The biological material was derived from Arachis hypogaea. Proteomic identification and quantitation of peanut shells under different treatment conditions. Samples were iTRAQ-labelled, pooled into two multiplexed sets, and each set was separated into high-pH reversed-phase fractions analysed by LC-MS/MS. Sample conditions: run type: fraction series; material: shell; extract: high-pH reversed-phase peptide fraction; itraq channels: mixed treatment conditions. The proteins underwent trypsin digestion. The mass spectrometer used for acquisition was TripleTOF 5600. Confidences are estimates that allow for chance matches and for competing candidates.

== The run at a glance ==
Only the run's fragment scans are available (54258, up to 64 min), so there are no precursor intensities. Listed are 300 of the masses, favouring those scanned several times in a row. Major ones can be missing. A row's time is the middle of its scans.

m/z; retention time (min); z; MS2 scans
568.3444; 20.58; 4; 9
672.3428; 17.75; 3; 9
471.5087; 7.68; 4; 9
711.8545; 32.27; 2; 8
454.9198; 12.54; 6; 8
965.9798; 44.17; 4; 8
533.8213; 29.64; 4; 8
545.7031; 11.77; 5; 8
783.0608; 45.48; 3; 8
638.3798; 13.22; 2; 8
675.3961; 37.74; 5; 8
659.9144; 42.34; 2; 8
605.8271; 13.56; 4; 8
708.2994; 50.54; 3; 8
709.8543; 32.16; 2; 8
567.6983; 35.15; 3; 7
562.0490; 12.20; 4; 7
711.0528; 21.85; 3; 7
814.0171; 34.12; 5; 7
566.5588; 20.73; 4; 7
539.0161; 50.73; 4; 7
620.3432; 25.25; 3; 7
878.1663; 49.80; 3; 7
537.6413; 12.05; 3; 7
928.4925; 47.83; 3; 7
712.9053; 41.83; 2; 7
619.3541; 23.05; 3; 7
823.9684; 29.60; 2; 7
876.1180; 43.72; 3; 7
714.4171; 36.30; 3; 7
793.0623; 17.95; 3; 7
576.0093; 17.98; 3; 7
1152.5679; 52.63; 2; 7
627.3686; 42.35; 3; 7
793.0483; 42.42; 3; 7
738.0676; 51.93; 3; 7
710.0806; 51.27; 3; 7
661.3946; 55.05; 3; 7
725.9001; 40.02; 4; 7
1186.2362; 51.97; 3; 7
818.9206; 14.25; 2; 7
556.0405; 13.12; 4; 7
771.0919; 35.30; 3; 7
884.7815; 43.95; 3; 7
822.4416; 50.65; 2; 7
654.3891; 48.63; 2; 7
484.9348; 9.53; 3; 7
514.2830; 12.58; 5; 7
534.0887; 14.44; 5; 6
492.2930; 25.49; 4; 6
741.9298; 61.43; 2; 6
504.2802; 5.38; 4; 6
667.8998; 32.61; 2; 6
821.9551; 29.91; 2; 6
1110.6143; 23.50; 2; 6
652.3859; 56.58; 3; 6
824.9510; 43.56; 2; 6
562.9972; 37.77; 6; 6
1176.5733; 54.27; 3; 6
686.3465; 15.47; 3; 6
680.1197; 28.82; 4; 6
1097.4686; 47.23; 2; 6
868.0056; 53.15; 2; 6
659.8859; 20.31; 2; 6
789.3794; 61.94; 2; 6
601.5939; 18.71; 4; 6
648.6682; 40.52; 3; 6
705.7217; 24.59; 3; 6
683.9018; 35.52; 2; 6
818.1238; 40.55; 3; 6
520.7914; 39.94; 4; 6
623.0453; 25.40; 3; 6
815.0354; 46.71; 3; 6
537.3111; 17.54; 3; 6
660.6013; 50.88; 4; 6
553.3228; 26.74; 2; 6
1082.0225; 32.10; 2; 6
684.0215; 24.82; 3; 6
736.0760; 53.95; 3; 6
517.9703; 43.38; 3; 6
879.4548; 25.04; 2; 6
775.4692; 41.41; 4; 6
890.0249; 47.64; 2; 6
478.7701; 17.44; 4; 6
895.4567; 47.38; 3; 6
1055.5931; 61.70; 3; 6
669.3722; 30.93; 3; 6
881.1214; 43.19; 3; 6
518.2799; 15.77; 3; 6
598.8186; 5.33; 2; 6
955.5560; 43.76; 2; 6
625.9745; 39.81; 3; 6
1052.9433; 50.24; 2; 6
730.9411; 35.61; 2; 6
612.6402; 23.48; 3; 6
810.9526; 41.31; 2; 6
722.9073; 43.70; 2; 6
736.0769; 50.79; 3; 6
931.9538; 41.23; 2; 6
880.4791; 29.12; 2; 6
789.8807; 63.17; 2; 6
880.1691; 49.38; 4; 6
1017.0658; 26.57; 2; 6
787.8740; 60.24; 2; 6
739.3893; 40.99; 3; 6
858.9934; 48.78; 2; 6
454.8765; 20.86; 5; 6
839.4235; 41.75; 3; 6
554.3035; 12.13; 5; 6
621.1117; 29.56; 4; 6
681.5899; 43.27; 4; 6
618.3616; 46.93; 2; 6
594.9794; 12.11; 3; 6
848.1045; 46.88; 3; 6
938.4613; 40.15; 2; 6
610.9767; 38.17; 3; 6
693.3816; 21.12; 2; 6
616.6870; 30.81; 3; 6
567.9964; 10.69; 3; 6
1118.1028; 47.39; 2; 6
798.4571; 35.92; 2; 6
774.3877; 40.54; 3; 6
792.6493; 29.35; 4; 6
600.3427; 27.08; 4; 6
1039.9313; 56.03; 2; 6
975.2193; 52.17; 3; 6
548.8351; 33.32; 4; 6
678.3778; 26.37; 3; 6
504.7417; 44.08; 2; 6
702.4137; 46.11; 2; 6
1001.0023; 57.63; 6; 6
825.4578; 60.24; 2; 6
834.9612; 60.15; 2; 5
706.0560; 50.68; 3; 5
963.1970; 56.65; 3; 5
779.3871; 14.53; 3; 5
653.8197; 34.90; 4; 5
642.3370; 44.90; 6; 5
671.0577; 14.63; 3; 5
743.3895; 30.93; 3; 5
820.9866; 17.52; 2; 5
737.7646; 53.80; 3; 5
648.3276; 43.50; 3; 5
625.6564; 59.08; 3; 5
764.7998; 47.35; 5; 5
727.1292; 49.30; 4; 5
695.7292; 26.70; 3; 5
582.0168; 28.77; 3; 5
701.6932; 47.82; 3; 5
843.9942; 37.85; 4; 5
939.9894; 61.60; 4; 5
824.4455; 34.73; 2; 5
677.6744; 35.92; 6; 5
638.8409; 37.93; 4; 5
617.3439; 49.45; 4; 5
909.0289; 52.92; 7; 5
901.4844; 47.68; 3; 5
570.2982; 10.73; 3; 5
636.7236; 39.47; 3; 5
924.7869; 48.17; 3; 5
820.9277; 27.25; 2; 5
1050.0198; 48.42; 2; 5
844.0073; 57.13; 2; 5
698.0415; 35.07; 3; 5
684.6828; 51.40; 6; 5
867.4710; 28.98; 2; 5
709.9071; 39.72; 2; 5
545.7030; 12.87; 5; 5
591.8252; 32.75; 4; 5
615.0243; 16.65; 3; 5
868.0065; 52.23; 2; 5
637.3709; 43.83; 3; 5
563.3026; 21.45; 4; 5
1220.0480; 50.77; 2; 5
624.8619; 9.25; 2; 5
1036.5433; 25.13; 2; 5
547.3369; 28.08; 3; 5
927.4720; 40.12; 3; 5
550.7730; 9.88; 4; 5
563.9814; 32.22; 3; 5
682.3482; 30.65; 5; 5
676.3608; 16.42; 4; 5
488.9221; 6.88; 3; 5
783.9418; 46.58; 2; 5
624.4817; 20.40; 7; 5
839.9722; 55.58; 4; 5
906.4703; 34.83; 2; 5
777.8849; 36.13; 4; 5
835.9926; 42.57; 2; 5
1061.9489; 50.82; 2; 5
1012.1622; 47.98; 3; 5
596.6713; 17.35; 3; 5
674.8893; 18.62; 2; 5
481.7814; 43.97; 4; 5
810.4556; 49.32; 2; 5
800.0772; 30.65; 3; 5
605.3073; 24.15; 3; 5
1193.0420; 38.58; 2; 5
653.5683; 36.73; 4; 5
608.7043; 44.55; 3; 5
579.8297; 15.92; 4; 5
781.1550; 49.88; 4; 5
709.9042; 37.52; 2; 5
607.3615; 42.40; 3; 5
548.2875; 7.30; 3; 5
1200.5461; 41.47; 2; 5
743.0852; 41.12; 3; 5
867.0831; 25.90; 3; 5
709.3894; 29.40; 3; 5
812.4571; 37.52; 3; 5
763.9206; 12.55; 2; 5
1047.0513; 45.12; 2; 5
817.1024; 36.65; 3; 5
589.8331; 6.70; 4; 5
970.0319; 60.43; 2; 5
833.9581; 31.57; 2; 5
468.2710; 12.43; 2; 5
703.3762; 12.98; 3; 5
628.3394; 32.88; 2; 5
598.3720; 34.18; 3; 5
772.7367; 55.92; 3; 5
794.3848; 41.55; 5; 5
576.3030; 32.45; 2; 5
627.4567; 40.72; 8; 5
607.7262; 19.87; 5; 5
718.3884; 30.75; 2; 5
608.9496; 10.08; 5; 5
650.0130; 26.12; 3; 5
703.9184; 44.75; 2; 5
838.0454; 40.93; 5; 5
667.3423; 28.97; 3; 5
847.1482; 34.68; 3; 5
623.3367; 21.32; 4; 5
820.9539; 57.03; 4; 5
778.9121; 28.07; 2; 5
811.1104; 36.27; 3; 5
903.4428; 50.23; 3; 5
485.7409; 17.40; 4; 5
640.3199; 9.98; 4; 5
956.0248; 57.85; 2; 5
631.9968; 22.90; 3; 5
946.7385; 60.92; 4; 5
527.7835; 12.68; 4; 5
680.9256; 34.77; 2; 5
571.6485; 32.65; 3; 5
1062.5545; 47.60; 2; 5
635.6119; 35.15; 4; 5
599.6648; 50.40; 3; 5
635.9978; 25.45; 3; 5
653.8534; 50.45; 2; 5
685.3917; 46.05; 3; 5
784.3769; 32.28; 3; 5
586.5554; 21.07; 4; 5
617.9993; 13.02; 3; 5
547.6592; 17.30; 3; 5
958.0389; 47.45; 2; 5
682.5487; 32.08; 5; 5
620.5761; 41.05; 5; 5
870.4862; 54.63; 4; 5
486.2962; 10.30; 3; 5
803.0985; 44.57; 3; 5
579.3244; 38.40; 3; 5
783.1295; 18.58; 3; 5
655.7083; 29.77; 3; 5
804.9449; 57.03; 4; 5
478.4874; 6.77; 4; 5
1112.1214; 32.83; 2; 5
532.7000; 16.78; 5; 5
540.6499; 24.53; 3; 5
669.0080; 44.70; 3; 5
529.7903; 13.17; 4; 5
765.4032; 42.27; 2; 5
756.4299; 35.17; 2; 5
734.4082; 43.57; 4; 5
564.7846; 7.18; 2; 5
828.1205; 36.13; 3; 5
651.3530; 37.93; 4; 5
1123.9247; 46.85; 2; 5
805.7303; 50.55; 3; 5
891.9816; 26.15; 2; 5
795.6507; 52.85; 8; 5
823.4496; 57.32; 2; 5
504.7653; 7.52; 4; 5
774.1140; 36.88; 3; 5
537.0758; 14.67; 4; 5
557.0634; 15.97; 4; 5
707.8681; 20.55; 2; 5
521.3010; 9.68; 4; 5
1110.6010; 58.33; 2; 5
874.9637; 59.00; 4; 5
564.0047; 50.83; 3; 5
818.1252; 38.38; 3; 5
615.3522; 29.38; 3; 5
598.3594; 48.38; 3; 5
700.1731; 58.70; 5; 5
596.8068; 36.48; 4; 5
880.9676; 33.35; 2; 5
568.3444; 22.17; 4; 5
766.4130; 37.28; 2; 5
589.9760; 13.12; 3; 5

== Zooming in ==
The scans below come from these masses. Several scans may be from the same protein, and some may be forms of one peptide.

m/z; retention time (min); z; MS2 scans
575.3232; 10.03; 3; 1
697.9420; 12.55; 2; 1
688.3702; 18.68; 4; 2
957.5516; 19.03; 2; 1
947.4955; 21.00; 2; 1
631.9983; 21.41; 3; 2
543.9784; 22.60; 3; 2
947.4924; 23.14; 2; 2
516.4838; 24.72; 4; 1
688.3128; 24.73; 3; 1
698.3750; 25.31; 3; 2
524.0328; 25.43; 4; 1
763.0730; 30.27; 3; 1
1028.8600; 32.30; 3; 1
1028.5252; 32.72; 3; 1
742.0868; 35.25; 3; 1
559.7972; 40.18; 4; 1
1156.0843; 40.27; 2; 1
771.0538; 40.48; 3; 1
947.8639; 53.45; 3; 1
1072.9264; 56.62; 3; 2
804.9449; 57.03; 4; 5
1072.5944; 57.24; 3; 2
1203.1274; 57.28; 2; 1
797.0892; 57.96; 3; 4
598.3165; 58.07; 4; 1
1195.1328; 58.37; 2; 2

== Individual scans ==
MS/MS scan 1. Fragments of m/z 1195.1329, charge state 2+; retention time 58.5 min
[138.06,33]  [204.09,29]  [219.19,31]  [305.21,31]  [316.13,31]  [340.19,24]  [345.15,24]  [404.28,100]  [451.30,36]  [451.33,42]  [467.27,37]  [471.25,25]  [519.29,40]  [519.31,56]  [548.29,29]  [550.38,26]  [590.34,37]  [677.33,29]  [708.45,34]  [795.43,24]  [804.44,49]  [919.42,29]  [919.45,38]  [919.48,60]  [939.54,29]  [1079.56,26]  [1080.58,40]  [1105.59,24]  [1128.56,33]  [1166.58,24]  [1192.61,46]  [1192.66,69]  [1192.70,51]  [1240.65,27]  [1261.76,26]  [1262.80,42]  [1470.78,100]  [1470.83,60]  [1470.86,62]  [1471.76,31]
Interpreted peaks: 548.29: y4, 677.33: y5 +E, 1470.78: y12, 404.28: b1 +[iTRAQ8plex]-V, 519.31: b2 +D, 590.34: b3 +A, 804.44: b5 +VD, 919.45: b6 +D, 1240.65: b9-18
Assignment: [iTRAQ8plex]-VDAVDDPELLELVEMELR
Est. probability: 0.90
Close rivals: n/a

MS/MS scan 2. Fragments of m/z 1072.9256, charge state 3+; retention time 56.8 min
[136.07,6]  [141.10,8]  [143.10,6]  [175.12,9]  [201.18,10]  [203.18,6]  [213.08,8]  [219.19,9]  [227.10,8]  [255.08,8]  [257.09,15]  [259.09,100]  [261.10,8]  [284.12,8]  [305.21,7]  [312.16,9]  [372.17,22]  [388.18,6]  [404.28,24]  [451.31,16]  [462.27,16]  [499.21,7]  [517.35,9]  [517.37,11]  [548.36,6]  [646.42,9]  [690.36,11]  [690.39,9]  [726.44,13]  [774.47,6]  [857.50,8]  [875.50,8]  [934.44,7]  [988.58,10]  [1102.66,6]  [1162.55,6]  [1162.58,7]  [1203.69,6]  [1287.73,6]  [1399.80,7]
Interpreted peaks: 451.31: y1 +K[iTRAQ8plex], 726.44: y3 +FQ, 404.28: b1 +[iTRAQ8plex]-V, 517.37: b2 +I, 646.42: b3 +E, 774.47: b4 +Q, 875.50: b5 +T, 988.58: b6 +L, 1102.66: b7 +N, 1203.69: b8 +T, 857.50: b5-18, 1287.73: b9-17, 1399.80: b10-18, 284.12: internal-PEG, 136.07: immonium Y, 305.21: whole tag
Assignment: [iTRAQ8plex]-VIEQTLNTTIPEGSQVAEYLFQK[iTRAQ8plex]
Est. probability: 0.90
Close rivals: n/a

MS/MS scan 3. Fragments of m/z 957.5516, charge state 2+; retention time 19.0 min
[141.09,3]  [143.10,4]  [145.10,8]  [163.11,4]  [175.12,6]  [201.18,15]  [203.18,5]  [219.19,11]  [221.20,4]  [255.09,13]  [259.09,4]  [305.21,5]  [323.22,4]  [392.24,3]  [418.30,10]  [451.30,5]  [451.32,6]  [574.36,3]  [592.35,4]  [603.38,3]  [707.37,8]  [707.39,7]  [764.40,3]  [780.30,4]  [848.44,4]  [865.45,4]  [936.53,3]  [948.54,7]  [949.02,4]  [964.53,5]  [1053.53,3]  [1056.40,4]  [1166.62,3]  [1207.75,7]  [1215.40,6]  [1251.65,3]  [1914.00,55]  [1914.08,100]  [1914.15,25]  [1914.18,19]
Interpreted peaks: 451.32: y1 +K[iTRAQ8plex], 418.30: b1 +[iTRAQ8plex]-L, 707.39: b4 +SSN[Deamidated], 764.40: b5 +G, 865.45: b6 +T, 964.53: b7 +V, 1251.65: b10 +SAE, 574.36: b3-18, 848.44: b6-17, 936.53: a7, 948.54: prec-18^2, 305.21: whole tag
Assignment: [iTRAQ8plex]-LSSN[Deamidated]GTVSAEVLK[iTRAQ8plex]
Est. probability: 0.90
Close rivals: n/a

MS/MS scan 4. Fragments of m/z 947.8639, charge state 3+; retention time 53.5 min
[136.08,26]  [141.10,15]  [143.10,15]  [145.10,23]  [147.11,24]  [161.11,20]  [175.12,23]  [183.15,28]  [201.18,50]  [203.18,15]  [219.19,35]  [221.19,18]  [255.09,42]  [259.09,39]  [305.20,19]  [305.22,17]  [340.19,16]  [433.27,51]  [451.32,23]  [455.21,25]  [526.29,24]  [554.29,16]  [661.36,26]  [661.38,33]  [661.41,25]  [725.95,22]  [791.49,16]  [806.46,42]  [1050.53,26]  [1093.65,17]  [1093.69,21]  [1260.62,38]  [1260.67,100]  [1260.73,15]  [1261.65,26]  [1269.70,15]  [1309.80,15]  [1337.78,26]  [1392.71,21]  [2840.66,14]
Interpreted peaks: 175.12: y1 +R, 806.46: y7, 1050.53: y9 +ED, 1260.67: y11 +PI, 433.27: b1 +[iTRAQ8plex]-Q, 661.38: b3 +LD, 1093.69: b4 +K[iTRAQ8plex], 1337.78: b6 +PF, 725.95: b7^2 +L, 340.19: internal-PIE, 554.29: internal-PIEDV, 305.22: whole tag
Assignment: [iTRAQ8plex]-QLDK[iTRAQ8plex]PFLMPIEDVFSIQGR
Est. probability: 0.99
Close rivals: n/a

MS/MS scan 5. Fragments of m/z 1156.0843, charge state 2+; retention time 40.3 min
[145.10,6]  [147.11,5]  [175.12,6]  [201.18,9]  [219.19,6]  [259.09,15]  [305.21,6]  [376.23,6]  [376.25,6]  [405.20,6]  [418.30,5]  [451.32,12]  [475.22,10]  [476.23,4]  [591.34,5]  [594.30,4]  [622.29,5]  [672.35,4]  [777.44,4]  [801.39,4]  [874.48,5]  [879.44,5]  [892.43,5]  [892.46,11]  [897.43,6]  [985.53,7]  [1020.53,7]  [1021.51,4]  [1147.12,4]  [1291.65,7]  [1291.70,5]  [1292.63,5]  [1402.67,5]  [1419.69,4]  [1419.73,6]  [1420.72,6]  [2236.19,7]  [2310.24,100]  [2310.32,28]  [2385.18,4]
Interpreted peaks: 175.12: y1 +R, 1291.65: y11, 1419.69: y12 +Q, 376.25: b1 +[iTRAQ8plex]-A, 591.34: b3 +SQ, 892.46: b5 +WD, 1402.67: y12-17
Assignment: [iTRAQ8plex]-ASQWDQPVSEYVELAER
Est. probability: 0.90
Close rivals: n/a

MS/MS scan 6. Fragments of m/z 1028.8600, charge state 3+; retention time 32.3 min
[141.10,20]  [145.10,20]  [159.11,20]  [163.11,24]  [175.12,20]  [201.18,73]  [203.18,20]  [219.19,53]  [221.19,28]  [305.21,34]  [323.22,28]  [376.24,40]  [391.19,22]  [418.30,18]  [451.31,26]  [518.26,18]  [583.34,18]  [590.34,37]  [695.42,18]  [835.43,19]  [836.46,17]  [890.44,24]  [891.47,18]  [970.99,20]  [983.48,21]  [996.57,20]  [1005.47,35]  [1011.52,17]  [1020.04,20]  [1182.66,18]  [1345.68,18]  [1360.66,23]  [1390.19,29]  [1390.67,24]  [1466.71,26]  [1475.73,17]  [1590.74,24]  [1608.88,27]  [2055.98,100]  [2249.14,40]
Interpreted peaks: 175.12: y1 +R, 890.44: y7, 1005.47: y8 +D, 1475.73: y12, 1590.74: y13 +D, 2249.14: y16 +PK[iTRAQ8plex]E, 376.24: b1 +[iTRAQ8plex]-A, 835.43: b5, 305.21: whole tag
Assignment: [iTRAQ8plex]-AESGWPK[iTRAQ8plex]EDEILDDSWVQQSR as its M+1 isotope
Est. probability: 0.90
Close rivals: n/a

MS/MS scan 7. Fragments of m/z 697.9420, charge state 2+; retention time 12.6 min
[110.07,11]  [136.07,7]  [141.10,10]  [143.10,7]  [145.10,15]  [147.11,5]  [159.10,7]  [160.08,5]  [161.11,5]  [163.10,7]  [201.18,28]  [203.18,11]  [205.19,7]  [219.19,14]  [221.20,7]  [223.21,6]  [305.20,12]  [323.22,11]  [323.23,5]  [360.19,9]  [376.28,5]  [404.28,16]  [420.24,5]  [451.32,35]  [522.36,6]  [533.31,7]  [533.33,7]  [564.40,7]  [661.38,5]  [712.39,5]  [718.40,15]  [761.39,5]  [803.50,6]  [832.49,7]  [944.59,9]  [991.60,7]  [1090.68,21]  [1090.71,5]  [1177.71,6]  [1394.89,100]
Interpreted peaks: 451.32: y1 +K[iTRAQ8plex], 564.40: y2 +I, 991.60: y6, 404.28: b1 +[iTRAQ8plex]-V, 533.33: b2 +E, 661.38: b3 +Q, 718.40: b4 +G, 944.59: b6 +II
Assignment: [iTRAQ8plex]-VEQGIIK[iTRAQ8plex]
Est. probability: 0.95
Close rivals: n/a

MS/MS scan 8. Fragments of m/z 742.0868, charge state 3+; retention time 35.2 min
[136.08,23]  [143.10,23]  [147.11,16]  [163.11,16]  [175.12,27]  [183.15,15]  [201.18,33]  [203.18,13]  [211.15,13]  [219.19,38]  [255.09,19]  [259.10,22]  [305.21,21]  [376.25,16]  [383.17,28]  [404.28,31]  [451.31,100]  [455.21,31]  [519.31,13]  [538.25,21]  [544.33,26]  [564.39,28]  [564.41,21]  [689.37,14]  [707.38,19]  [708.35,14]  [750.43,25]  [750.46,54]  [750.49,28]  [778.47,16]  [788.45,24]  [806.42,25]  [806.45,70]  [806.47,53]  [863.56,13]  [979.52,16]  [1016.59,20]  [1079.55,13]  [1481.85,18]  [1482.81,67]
Interpreted peaks: 451.31: y1 +K[iTRAQ8plex], 564.41: y2 +L, 750.46: y4 +GE, 863.56: y5 +I, 404.28: b1 +[iTRAQ8plex]-V, 519.31: b2 +D, 707.38: b4 +TS, 806.45: b5 +V, 1016.59: b7 +PI, 750.43: y11-18^2, 689.37: b4-18, 788.45: b5-18, 778.47: a5, 455.21: internal-PIED
Assignment: [iTRAQ8plex]-VDTSVPIEDTIGELK[iTRAQ8plex]
Est. probability: 0.99
Close rivals: n/a

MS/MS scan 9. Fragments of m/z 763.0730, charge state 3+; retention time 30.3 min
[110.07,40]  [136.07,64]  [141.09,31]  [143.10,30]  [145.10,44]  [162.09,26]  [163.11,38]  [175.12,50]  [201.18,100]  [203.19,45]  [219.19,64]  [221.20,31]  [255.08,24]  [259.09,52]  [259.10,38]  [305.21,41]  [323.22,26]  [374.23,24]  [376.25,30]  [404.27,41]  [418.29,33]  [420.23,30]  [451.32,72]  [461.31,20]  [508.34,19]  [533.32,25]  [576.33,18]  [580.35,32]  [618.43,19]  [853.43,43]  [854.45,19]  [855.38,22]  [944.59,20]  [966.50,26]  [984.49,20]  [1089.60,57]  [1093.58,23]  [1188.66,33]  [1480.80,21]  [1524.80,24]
Interpreted peaks: 451.32: y1 +K[iTRAQ8plex], 461.31: b1 +[iTRAQ8plex]-R, 853.43: b11^2
Assignment: [iTRAQ8plex]-REQSEMQQVREMK[iTRAQ8plex]
Est. probability: 0.20
Close rivals: [iTRAQ8plex]-AFGASDIIAVDVQDEK[iTRAQ8plex] as its M+1 isotope (confidence 0.05)

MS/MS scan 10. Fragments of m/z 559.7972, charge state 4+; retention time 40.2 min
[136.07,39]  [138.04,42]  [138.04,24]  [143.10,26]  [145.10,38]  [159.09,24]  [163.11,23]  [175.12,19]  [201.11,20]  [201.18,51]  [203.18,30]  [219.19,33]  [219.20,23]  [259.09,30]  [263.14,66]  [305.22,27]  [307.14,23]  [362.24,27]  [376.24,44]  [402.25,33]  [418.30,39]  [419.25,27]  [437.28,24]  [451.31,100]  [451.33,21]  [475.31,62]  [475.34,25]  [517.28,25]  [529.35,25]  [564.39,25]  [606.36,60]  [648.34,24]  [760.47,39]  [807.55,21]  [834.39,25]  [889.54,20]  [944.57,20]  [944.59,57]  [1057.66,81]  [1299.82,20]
Interpreted peaks: 175.12: y1 +R, 402.25: y3 +IN, 517.28: y4 +D, 834.39: y7 +GEM, 376.24: b1 +[iTRAQ8plex]-A, 475.31: b2 +V, 606.36: b3 +M, 889.54: b6 +IGL
Assignment: [iTRAQ8plex]-AVMIGLAQAGSVGEMDINR
Est. probability: 0.90
Close rivals: n/a

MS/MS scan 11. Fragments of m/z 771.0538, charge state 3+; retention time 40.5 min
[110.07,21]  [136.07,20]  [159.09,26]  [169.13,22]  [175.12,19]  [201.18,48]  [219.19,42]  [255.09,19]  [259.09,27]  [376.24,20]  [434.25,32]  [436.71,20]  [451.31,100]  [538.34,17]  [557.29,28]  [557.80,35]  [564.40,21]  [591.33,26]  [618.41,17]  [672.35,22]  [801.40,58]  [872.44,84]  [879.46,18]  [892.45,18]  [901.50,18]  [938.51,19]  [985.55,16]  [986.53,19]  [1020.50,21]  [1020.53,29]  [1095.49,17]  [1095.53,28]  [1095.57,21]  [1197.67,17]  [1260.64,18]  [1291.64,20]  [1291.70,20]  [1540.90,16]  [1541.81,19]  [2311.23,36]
Same neutral mass as scan 5, in a different charge state and at about the same time. Shared peaks include scan 5's b3, b5, y1 and y11.
Interpreted peaks: 175.12: y1 +R, 879.46: y7, 1095.53: y9 +SE, 1291.64: y11 +PV, 591.33: b3 +[iTRAQ8plex]-ASQ, 892.45: b5 +WD, 1020.50: b6 +Q, 136.07: immonium Y, 159.09: immonium W
Assignment: [iTRAQ8plex]-ASQWDQPVSEYVELAER
Est. probability: 0.90
Close rivals: n/a

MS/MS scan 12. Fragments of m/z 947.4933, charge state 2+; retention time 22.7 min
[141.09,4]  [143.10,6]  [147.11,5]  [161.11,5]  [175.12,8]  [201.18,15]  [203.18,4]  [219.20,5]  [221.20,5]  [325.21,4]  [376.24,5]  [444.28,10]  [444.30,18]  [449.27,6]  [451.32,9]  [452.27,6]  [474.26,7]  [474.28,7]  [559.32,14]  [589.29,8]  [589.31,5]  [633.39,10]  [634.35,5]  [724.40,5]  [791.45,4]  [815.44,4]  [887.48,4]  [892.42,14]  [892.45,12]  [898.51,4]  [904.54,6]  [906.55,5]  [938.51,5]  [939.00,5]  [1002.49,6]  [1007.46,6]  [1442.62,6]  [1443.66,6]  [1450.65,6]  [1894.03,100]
Interpreted peaks: 175.12: y1 +R, 474.26: y4 +EIG, 589.29: y5 +D, 449.27: b2 +[iTRAQ8plex]-GS, 633.39: b4 +AL, 791.45: b6 +SA, 904.54: b7 +L, 939.00: prec-17^2
Assignment: [iTRAQ8plex]-GSALSALQGTN[Deamidated]DEIGR
Est. probability: 0.65
Close rivals: [iTRAQ8plex]-GSALSALQ[Deamidated]GTNDEIGR (confidence 0.10); [iTRAQ8plex]-GSALSALQGTNDEIGR as its M+1 isotope (confidence 0.10)

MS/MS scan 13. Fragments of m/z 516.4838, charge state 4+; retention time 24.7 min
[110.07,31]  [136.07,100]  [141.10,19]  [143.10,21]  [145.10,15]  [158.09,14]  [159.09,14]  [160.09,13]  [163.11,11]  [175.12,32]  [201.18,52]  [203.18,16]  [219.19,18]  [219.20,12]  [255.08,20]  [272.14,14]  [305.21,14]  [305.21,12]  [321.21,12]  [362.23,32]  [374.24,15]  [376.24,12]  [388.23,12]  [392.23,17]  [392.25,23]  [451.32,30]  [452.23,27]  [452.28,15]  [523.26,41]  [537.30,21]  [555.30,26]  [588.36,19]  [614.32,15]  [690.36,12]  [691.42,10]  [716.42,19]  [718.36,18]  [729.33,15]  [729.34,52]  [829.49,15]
Interpreted peaks: 175.12: y1 +R, 452.23: y3 +YN, 523.26: y4 +A, 362.23: b1 +[iTRAQ8plex]-G, 614.32: b3 +HD, 729.34: b4 +D, 158.09: y1-17, 110.07: immonium H, 136.07: immonium Y, 305.21: whole tag
Assignment: [iTRAQ8plex]-GHDDLC[Carbamidomethyl]EDFFAYNR
Est. probability: 0.90
Close rivals: n/a

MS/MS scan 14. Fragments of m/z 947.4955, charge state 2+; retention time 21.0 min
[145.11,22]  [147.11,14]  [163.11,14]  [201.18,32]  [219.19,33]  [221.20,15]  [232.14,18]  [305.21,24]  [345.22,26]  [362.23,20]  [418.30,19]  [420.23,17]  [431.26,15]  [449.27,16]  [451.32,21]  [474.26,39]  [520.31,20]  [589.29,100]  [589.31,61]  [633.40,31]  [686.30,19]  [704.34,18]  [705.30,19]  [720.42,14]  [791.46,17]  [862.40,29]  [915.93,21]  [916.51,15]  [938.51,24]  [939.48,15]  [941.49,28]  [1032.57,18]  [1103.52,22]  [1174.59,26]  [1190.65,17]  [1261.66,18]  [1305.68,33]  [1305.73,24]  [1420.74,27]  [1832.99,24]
Interpreted peaks: 232.14: y2 +GR, 345.22: y3 +I, 474.26: y4 +E, 589.29: y5 +D, 862.40: y8 +GTN[Deamidated], 1103.52: y10 +LQ, 1174.59: y11 +A, 362.23: b1 +[iTRAQ8plex]-G, 449.27: b2 +S, 633.40: b4 +AL, 720.42: b5 +S, 791.46: b6 +A, 1190.65: b10, 1305.68: b11 +N[Deamidated], 1420.74: b12 +D, 686.30: y6-18, 431.26: b2-18, 938.51: prec-18^2, 305.21: whole tag
Assignment: [iTRAQ8plex]-GSALSALQGTN[Deamidated]DEIGR
Est. probability: 0.98
Close rivals: n/a

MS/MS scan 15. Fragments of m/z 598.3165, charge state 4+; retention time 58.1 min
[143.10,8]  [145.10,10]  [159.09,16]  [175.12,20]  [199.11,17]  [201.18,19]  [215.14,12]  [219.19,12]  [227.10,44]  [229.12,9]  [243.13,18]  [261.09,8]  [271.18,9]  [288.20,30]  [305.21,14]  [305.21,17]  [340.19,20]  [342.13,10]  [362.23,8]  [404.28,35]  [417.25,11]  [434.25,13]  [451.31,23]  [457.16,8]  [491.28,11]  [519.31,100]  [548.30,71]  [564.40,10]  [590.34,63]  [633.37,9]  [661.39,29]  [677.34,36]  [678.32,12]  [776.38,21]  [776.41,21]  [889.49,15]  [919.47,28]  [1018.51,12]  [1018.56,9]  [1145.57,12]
Interpreted peaks: 175.12: y1 +R, 288.20: y2 +L, 417.25: y3 +E, 677.34: y5 +EM, 776.38: y6 +V, 889.49: y7 +L, 1018.51: y8 +E, 404.28: b1 +[iTRAQ8plex]-V, 519.31: b2 +D, 590.34: b3 +A, 919.47: b6 +VDD, 1145.57: b8 +PE, 271.18: y2-17, 199.11: internal-PE-28, 215.14: internal-EL-28, 227.10: internal-PE, 229.12: internal-VE, 243.13: internal-EL, 261.09: internal-EM, 340.19: internal-PEL, 457.16: internal-DDPE, 305.21: whole tag
Assignment: [iTRAQ8plex]-VDAVDDPELLELVEMELR as its M+1 isotope
Est. probability: 0.99
Close rivals: n/a

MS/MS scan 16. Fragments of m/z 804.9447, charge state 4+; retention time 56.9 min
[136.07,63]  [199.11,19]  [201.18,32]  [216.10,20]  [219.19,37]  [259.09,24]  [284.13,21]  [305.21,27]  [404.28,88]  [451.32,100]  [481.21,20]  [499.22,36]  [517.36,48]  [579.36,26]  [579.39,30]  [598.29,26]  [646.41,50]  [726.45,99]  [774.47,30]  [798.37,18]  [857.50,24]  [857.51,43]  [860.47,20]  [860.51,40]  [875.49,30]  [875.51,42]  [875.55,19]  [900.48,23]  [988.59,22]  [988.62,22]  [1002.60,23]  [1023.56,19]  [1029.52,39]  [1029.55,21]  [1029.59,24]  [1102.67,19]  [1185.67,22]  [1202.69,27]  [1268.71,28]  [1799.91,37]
Same neutral mass as scan 2, at another charge and at about the same time. Recurring here: that scan's b1, b2, b3, b4, b5, b6, y1 and y3.
Interpreted peaks: 451.32: y1 +K[iTRAQ8plex], 579.39: y2 +Q, 726.45: y3 +F, 1002.60: y5 +YL, 1202.69: y7 +AE, 1799.91: y13, 900.48: y13^2, 404.28: b1 +[iTRAQ8plex]-V, 517.36: b2 +I, 646.41: b3 +E, 774.47: b4 +Q, 875.51: b5 +T, 988.59: b6 +L, 857.50: b5-18, 1185.67: b8-18, 284.13: internal-PEG, 598.29: internal-PEGSQV, 136.07: immonium Y, 305.21: whole tag
Assignment: [iTRAQ8plex]-VIEQTLNTTIPEGSQVAEYLFQK[iTRAQ8plex]
Est. probability: 0.99
Close rivals: n/a

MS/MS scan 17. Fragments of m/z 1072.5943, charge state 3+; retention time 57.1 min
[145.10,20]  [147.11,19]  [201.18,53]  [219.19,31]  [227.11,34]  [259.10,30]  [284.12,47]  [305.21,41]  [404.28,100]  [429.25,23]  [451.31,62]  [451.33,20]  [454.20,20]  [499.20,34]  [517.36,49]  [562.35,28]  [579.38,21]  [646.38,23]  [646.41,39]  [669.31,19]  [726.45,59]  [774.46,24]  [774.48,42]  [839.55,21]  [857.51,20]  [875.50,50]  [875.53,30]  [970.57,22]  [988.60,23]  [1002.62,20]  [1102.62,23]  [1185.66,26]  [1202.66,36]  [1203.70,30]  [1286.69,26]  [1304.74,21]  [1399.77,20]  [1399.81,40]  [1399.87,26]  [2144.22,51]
Interpreted peaks: 451.31: y1 +K[iTRAQ8plex], 579.38: y2 +Q, 726.45: y3 +F, 404.28: b1 +[iTRAQ8plex]-V, 517.36: b2 +I, 646.41: b3 +E, 774.46: b4 +Q, 875.50: b5 +T, 988.60: b6 +L, 1203.70: b8 +NT, 1304.74: b9 +T, 562.35: y2-17, 857.51: b5-18, 1185.66: b8-18, 1399.81: b10-18, 284.12: internal-PEG
Assignment: [iTRAQ8plex]-VIEQTLNTTIPEGSQVAQYLFQK[iTRAQ8plex]
Est. probability: 0.99
Close rivals: n/a

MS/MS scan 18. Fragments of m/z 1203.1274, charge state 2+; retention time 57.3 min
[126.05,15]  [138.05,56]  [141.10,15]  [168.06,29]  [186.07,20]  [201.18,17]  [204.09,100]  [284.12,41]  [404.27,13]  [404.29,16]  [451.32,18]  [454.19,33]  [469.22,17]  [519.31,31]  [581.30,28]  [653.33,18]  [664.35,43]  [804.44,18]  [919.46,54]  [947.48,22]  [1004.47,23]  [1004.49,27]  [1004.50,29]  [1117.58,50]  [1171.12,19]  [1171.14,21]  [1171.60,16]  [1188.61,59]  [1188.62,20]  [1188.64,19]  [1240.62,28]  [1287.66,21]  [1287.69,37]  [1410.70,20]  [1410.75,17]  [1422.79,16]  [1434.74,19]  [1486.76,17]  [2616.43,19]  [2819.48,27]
Compared with scan 1, this peptide measures about 15.99 Da heavier. Shared peaks include scan 1's b1, b2, b5 and b6. Moved by the same mass: scan 1's y12 to 1486.76.
Interpreted peaks: 1486.76: y12, 404.29: b1 +[iTRAQ8plex]-V, 519.31: b2 +D, 804.44: b5 +AVD, 919.46: b6 +D, 1240.62: b9-18, 1171.12: prec-64^2
Assignment: [iTRAQ8plex]-VDAVDDPELLELVEM[Oxidation]ELR
Est. probability: 0.60
Close rivals: n/a

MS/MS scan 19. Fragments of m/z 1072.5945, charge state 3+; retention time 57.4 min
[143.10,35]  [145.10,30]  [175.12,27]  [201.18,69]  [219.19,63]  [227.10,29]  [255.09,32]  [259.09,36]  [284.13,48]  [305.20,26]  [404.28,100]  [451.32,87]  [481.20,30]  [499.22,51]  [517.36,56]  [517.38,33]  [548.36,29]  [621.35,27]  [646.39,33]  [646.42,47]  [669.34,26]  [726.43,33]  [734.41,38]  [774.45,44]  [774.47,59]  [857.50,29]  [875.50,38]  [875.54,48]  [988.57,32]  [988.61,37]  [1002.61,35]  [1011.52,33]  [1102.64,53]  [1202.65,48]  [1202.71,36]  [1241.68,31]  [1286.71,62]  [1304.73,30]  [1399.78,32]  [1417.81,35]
The same precursor as scan 17 and at about the same time. Shared peaks include scan 17's b2, b3, b4, b5, b6, b9, y1 and y3.
Interpreted peaks: 451.32: y1 +K[iTRAQ8plex], 726.43: y3 +FQ, 404.28: b1 +[iTRAQ8plex]-V, 517.36: b2 +I, 646.42: b3 +E, 774.47: b4 +Q, 875.50: b5 +T, 988.61: b6 +L, 1102.64: b7 +N, 1304.73: b9 +TT, 1417.81: b10 +I, 857.50: b5-18, 1286.71: b9-18, 1399.78: b10-18
Assignment: [iTRAQ8plex]-VIEQTLNTTIPEGSQVAQYLFQK[iTRAQ8plex]
Est. probability: 0.90
Close rivals: n/a

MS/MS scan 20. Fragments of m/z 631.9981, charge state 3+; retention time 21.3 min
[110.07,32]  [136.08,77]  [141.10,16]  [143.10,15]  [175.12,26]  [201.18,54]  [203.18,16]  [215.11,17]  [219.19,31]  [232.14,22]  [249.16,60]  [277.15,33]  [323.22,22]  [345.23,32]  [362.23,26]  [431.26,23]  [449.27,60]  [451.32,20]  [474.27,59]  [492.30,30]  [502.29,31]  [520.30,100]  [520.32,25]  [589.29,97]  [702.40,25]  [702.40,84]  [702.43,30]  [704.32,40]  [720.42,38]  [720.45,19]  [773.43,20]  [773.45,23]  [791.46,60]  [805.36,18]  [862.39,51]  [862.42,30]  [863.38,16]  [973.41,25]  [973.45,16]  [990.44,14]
The same neutral mass as scan 14, at another charge and at about the same time. Shared peaks include that scan's b2, b5, b6, y2, y3, y4, y5 and y8.
Interpreted peaks: 175.12: y1 +R, 232.14: y2 +G, 345.23: y3 +I, 474.27: y4 +E, 589.29: y5 +D, 704.32: y6 +N[Deamidated], 805.36: y7 +T, 862.39: y8 +G, 990.44: y9 +Q, 362.23: b1 +[iTRAQ8plex]-G, 449.27: b2 +S, 520.30: b3 +A, 720.42: b5 +LS, 791.46: b6 +A, 215.11: y2-17, 973.41: y9-17, 431.26: b2-18, 502.29: b3-18, 702.40: b5-18, 773.45: b6-18, 492.30: a3
Assignment: [iTRAQ8plex]-GSALSALQGTN[Deamidated]DEIGR
Est. probability: 0.99
Close rivals: n/a

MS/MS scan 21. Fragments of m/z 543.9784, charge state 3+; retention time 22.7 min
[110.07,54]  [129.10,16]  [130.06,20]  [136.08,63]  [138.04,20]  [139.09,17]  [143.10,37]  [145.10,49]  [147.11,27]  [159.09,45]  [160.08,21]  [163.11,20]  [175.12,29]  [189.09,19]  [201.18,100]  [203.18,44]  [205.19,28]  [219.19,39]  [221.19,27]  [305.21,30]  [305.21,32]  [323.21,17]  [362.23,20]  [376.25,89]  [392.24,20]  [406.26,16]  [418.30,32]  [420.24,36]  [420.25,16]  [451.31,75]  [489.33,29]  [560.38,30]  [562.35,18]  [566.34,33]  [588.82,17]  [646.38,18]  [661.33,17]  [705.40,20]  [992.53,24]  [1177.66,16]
Interpreted peaks: 451.31: y1 +K[iTRAQ8plex], 566.34: y2 +D, 376.25: b1 +[iTRAQ8plex]-A, 489.33: b2 +I, 560.38: b3 +A, 305.21: whole tag
Assignment: [iTRAQ8plex]-AIAFDEIDK[iTRAQ8plex]
Est. probability: 0.98
Close rivals: n/a

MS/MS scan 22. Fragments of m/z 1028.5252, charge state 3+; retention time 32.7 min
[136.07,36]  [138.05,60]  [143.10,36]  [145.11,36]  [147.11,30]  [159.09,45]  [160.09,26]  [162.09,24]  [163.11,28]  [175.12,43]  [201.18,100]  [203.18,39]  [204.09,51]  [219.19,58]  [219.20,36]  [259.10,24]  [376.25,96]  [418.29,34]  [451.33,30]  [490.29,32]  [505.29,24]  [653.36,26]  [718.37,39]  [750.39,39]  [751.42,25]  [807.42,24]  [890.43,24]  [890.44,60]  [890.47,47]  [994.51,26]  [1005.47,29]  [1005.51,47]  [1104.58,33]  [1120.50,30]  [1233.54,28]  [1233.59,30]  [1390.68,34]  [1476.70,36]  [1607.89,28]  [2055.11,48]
Interpreted peaks: 175.12: y1 +R, 890.44: y7, 1005.47: y8 +D, 1120.50: y9 +D, 1233.59: y10 +L, 376.25: b1 +[iTRAQ8plex]-A, 505.29: b2 +E, 159.09: immonium W
Assignment: [iTRAQ8plex]-AESGWPK[iTRAQ8plex]EDEILDDSWVQQSR
Est. probability: 0.90
Close rivals: n/a

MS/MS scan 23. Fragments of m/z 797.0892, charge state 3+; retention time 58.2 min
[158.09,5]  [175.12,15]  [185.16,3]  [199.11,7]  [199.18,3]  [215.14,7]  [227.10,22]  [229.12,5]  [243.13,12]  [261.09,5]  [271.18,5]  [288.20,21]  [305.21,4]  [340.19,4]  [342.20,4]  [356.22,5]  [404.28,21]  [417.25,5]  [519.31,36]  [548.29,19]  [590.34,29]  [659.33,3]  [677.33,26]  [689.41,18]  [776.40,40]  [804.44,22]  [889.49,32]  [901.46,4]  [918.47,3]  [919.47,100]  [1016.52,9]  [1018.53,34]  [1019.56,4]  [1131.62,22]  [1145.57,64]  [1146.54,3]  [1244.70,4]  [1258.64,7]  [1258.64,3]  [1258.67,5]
Same neutral mass as scan 1, in a different charge state and at about the same time. Shared peaks include scan 1's b1, b2, b3, b5, b6, y4 and y5.
Interpreted peaks: 175.12: y1 +R, 288.20: y2 +L, 417.25: y3 +E, 548.29: y4 +M, 677.33: y5 +E, 776.40: y6 +V, 889.49: y7 +L, 1018.53: y8 +E, 1131.62: y9 +L, 1244.70: y10 +L, 404.28: b1 +[iTRAQ8plex]-V, 519.31: b2 +D, 590.34: b3 +A, 689.41: b4 +V, 804.44: b5 +D, 919.47: b6 +D, 1016.52: b7 +P, 1145.57: b8 +E, 1258.64: b9 +L, 158.09: y1-17, 271.18: y2-17, 659.33: y5-18, 901.46: b6-18, 199.11: internal-PE-28, 215.14: internal-EL-28, 227.10: internal-PE, 229.12: internal-VE, 243.13: internal-EL, 261.09: internal-EM, 340.19: internal-PEL, 342.20: internal-ELV, 356.22: internal-ELL
Assignment: [iTRAQ8plex]-VDAVDDPELLELVEMELR
Est. probability: 0.99
Close rivals: n/a

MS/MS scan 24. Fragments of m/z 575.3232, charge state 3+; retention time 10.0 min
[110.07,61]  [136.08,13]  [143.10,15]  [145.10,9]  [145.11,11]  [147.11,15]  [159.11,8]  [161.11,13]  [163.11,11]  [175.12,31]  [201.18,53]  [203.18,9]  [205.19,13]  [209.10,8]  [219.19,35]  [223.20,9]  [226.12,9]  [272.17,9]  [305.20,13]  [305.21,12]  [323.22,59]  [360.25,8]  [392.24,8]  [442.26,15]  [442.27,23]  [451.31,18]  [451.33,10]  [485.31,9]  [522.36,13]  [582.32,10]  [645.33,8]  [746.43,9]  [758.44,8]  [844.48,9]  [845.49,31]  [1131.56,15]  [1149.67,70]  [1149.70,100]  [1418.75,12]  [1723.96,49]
Interpreted peaks: none
Assignment: unidentified

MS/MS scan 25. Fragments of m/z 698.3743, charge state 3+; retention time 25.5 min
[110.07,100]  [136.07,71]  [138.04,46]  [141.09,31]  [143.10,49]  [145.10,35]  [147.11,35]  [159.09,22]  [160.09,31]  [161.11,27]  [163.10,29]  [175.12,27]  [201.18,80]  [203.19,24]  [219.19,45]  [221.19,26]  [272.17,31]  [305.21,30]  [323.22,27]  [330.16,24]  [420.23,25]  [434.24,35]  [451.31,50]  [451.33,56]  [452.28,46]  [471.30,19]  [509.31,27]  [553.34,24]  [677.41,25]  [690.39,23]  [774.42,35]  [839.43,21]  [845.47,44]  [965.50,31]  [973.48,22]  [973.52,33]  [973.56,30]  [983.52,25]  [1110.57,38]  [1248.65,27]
Interpreted peaks: 175.12: y1 +R, 272.17: y2 +P, 774.42: y6, 845.47: y7 +A, 973.52: y8 +Q, 1110.57: y9 +H, 452.28: b1 +[iTRAQ8plex]-F, 553.34: b2 +T, 983.52: b6, 1248.65: b8 +HQ, 110.07: immonium H
Assignment: [iTRAQ8plex]-FTLSETHQAFQNLPR
Est. probability: 0.99
Close rivals: n/a

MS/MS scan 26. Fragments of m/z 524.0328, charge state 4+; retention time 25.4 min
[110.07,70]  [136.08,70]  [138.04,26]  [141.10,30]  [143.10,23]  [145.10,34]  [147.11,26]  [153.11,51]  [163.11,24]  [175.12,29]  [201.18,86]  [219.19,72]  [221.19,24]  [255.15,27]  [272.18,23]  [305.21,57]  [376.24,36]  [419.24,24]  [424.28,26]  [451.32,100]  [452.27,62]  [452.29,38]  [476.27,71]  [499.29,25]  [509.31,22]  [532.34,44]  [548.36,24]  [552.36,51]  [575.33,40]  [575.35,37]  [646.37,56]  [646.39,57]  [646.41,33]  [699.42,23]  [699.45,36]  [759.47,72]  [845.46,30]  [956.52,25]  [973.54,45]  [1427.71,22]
Same neutral mass as scan 25, at another charge and at about the same time. The peaks in common include that scan's b1, y1, y2, y7 and y8.
Interpreted peaks: 175.12: y1 +R, 272.18: y2 +P, 499.29: y4 +NL, 845.46: y7 +AFQ, 973.54: y8 +Q, 1427.71: y12, 452.29: b1 +[iTRAQ8plex]-F, 255.15: y2-17, 956.52: y8-17, 424.28: a1, 110.07: immonium H
Assignment: [iTRAQ8plex]-FTLSETHQAFQNLPR
Est. probability: 0.98
Close rivals: n/a

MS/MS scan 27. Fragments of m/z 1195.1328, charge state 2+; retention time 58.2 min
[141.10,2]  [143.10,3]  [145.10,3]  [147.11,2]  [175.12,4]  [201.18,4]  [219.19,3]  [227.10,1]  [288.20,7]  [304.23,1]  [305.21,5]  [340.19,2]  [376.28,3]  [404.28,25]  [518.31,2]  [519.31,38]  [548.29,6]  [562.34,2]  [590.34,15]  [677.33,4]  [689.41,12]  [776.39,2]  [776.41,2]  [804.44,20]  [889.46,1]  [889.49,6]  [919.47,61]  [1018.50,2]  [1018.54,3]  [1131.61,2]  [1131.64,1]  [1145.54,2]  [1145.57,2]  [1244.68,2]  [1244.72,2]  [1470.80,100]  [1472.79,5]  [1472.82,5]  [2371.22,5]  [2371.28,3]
The same precursor as scan 1 and at about the same time. Recurring here: scan 1's b1, b2, b3, b5, b6, y4, y5 and y12.
Interpreted peaks: 175.12: y1 +R, 288.20: y2 +L, 548.29: y4 +ME, 677.33: y5 +E, 776.39: y6 +V, 889.49: y7 +L, 1018.54: y8 +E, 1131.61: y9 +L, 1244.68: y10 +L, 1470.80: y12 +PE, 404.28: b1 +[iTRAQ8plex]-V, 519.31: b2 +D, 590.34: b3 +A, 689.41: b4 +V, 804.44: b5 +D, 919.47: b6 +D, 1145.57: b8 +PE, 376.28: a1, 562.34: a3, 227.10: internal-PE, 340.19: internal-PEL
Assignment: [iTRAQ8plex]-VDAVDDPELLELVEMELR
Est. probability: 0.99
Close rivals: n/a

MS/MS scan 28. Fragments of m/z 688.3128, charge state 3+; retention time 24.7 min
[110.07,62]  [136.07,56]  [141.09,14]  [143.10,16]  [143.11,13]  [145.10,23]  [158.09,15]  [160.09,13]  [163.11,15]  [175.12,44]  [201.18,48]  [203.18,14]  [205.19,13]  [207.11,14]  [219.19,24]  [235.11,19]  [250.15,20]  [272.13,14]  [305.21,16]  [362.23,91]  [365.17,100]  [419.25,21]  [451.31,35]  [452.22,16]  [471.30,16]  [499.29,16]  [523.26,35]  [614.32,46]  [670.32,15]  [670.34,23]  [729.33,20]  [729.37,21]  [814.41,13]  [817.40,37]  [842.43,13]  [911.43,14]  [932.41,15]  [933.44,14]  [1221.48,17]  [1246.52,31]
Same neutral mass as scan 13, in a different charge state and at about the same time. Shared peaks include scan 13's b1, b3, b4, y1 and y4.
Interpreted peaks: 175.12: y1 +R, 452.22: y3 +YN, 523.26: y4 +A, 670.34: y5 +F, 817.40: y6 +F, 932.41: y7 +D, 1221.48: y9 +C[Carbamidomethyl]E, 362.23: b1 +[iTRAQ8plex]-G, 499.29: b2 +H, 250.15: b2^2, 614.32: b3 +D, 729.33: b4 +D, 365.17: b4^2, 842.43: b5 +L, 1246.52: b8 +C[Carbamidomethyl]ED, 158.09: y1-17, 272.13: y2-17, 471.30: a2, 207.11: internal-AY-28, 235.11: internal-AY, 110.07: immonium H, 136.07: immonium Y
Assignment: [iTRAQ8plex]-GHDDLC[Carbamidomethyl]EDFFAYNR
Est. probability: 0.99
Close rivals: n/a

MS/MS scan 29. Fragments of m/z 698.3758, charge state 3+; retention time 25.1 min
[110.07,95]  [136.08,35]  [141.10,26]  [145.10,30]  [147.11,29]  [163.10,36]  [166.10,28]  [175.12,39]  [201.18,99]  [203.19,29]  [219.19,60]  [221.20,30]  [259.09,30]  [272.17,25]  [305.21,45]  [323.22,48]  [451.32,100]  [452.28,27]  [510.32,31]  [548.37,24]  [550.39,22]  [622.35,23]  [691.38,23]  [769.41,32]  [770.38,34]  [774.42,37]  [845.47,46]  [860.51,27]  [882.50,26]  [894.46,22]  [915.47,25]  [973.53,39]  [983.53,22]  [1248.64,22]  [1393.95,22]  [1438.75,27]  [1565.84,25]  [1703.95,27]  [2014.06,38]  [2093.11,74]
The same neutral mass as scan 26, in a different charge state and at about the same time. Shared peaks include scan 26's b1, y1, y2, y7 and y8.
Interpreted peaks: 175.12: y1 +R, 272.17: y2 +P, 774.42: y6, 845.47: y7 +A, 973.53: y8 +Q, 452.28: b1 +[iTRAQ8plex]-F, 882.50: b5, 983.53: b6 +T, 1248.64: b8 +HQ, 2093.11: prec, 110.07: immonium H, 305.21: whole tag
Assignment: [iTRAQ8plex]-FTLSETHQAFQNLPR
Est. probability: 0.99
Close rivals: n/a

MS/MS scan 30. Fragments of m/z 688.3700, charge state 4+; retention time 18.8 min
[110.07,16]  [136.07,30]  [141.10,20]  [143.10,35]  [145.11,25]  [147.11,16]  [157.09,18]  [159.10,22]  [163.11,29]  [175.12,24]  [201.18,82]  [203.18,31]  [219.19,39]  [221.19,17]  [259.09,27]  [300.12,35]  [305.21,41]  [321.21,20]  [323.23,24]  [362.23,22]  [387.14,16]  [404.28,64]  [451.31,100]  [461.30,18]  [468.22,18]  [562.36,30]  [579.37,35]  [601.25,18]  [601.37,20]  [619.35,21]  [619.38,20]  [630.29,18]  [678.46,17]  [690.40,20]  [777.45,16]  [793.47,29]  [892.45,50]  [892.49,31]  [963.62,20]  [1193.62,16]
Interpreted peaks: 451.31: y1 +K[iTRAQ8plex], 579.37: y2 +Q, 678.46: y3 +V, 793.47: y4 +D, 404.28: b1 +[iTRAQ8plex]-V, 619.38: b3 +SQ, 690.40: b4 +A, 777.45: b5 +S, 892.45: b6 +D, 562.36: y2-17, 601.37: b3-18, 305.21: whole tag
Assignment: [iTRAQ8plex]-VSQASDVNNLPAPTDSGDVQK[iTRAQ8plex]
Est. probability: 0.90
Close rivals: n/a

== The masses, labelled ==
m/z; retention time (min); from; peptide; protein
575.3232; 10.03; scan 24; unknown; -
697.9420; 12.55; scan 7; [iTRAQ8plex]-VEQGIIK[iTRAQ8plex]; Elongation factor Tu (A0A444YGW9)
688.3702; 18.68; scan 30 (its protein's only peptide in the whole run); [iTRAQ8plex]-VSQASDVNNLPAPTDSGDVQK[iTRAQ8plex]; peroxidase (A0A445AR19) (rests on one peptide)
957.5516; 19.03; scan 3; [iTRAQ8plex]-LSSN[Deamidated]GTVSAEVLK[iTRAQ8plex]; Trehalase (A0A445DAU2)
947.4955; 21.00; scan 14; [iTRAQ8plex]-GSALSALQGTN[Deamidated]DEIGR; Elongation factor Tu (A0A444YGW9)
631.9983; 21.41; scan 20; [iTRAQ8plex]-GSALSALQGTN[Deamidated]DEIGR; Elongation factor Tu (A0A444YGW9)
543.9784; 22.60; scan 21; [iTRAQ8plex]-AIAFDEIDK[iTRAQ8plex]; Elongation factor Tu (A0A444YGW9)
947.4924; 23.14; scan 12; [iTRAQ8plex]-GSALSALQGTN[Deamidated]DEIGR (modification uncertain); Elongation factor Tu (A0A444YGW9)
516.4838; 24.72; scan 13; [iTRAQ8plex]-GHDDLC[Carbamidomethyl]EDFFAYNR; Enoyl reductase (ER) domain-containing protein (A0A445DSZ0)
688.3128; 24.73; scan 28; [iTRAQ8plex]-GHDDLC[Carbamidomethyl]EDFFAYNR; Enoyl reductase (ER) domain-containing protein (A0A445DSZ0)
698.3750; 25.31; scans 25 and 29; [iTRAQ8plex]-FTLSETHQAFQNLPR; Trehalase (A0A445DAU2)
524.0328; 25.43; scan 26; [iTRAQ8plex]-FTLSETHQAFQNLPR; Trehalase (A0A445DAU2)
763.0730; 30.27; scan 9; [iTRAQ8plex]-REQSEMQQVREMK[iTRAQ8plex] (only a guess); -
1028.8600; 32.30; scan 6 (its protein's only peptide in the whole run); [iTRAQ8plex]-AESGWPK[iTRAQ8plex]EDEILDDSWVQQSR as its M+1 isotope; Peptidase M48 domain-containing protein (A0A444YV01) (rests on one peptide)
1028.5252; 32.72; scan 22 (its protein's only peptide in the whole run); [iTRAQ8plex]-AESGWPK[iTRAQ8plex]EDEILDDSWVQQSR; Peptidase M48 domain-containing protein (A0A444YV01) (rests on one peptide)
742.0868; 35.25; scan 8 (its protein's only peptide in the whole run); [iTRAQ8plex]-VDTSVPIEDTIGELK[iTRAQ8plex]; NADP-dependent oxidoreductase domain-containing protein (A0A444XW20) (rests on one peptide)
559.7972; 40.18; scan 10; [iTRAQ8plex]-AVMIGLAQAGSVGEMDINR; Enoyl reductase (ER) domain-containing protein (A0A445DSZ0)
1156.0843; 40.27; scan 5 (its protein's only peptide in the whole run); [iTRAQ8plex]-ASQWDQPVSEYVELAER; DNA repair protein (A0A444XQC7) (rests on one peptide)
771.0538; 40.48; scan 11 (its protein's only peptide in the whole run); [iTRAQ8plex]-ASQWDQPVSEYVELAER; DNA repair protein (A0A444XQC7) (rests on one peptide)
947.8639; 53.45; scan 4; [iTRAQ8plex]-QLDK[iTRAQ8plex]PFLMPIEDVFSIQGR; Elongation factor Tu (A0A444YGW9)
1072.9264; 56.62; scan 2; [iTRAQ8plex]-VIEQTLNTTIPEGSQVAEYLFQK[iTRAQ8plex]; accD2
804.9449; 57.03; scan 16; [iTRAQ8plex]-VIEQTLNTTIPEGSQVAEYLFQK[iTRAQ8plex]; accD2
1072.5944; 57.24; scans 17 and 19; [iTRAQ8plex]-VIEQTLNTTIPEGSQVAQYLFQK[iTRAQ8plex]; a variant or close relative of accD2
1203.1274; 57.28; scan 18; [iTRAQ8plex]-VDAVDDPELLELVEM[Oxidation]ELR (uncertain); Elongation factor Tu (A0A444YGW9), if the peptide is right
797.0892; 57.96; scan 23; [iTRAQ8plex]-VDAVDDPELLELVEMELR; Elongation factor Tu (A0A444YGW9)
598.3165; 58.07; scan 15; [iTRAQ8plex]-VDAVDDPELLELVEMELR as its M+1 isotope; Elongation factor Tu (A0A444YGW9)
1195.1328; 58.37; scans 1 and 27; [iTRAQ8plex]-VDAVDDPELLELVEMELR; Elongation factor Tu (A0A444YGW9)

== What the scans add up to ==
- Scans 1, 4, 7, 12, 14, 15, 20, 21, 23 and 27: 5 peptides of Elongation factor Tu (Ahy_B06g080075, A0A444YGW9). These scans cover residues 100-108, 194-211, 229-244, 264-282 and 290-296 of its 454 residues. Scan 18 may belong here too.
- Scans 2, 16, 17 and 19: 2 peptides of Acetyl-coenzyme A carboxylase carboxyl transferase subunit beta, chloroplastic (accD2, E6Y6S1) or of its close relatives.
- Scans 3, 25, 26 and 29: 2 peptides of Trehalase (Ahy_A04g017367, A0A445DAU2). These scans cover residues 75-102 of its 587 residues.
- Scans 10, 13 and 28: 2 peptides of Enoyl reductase (ER) domain-containing protein (Ahy_A03g012282, A0A445DSZ0). These scans cover residues 161-174 and 344-362 of its 430 residues.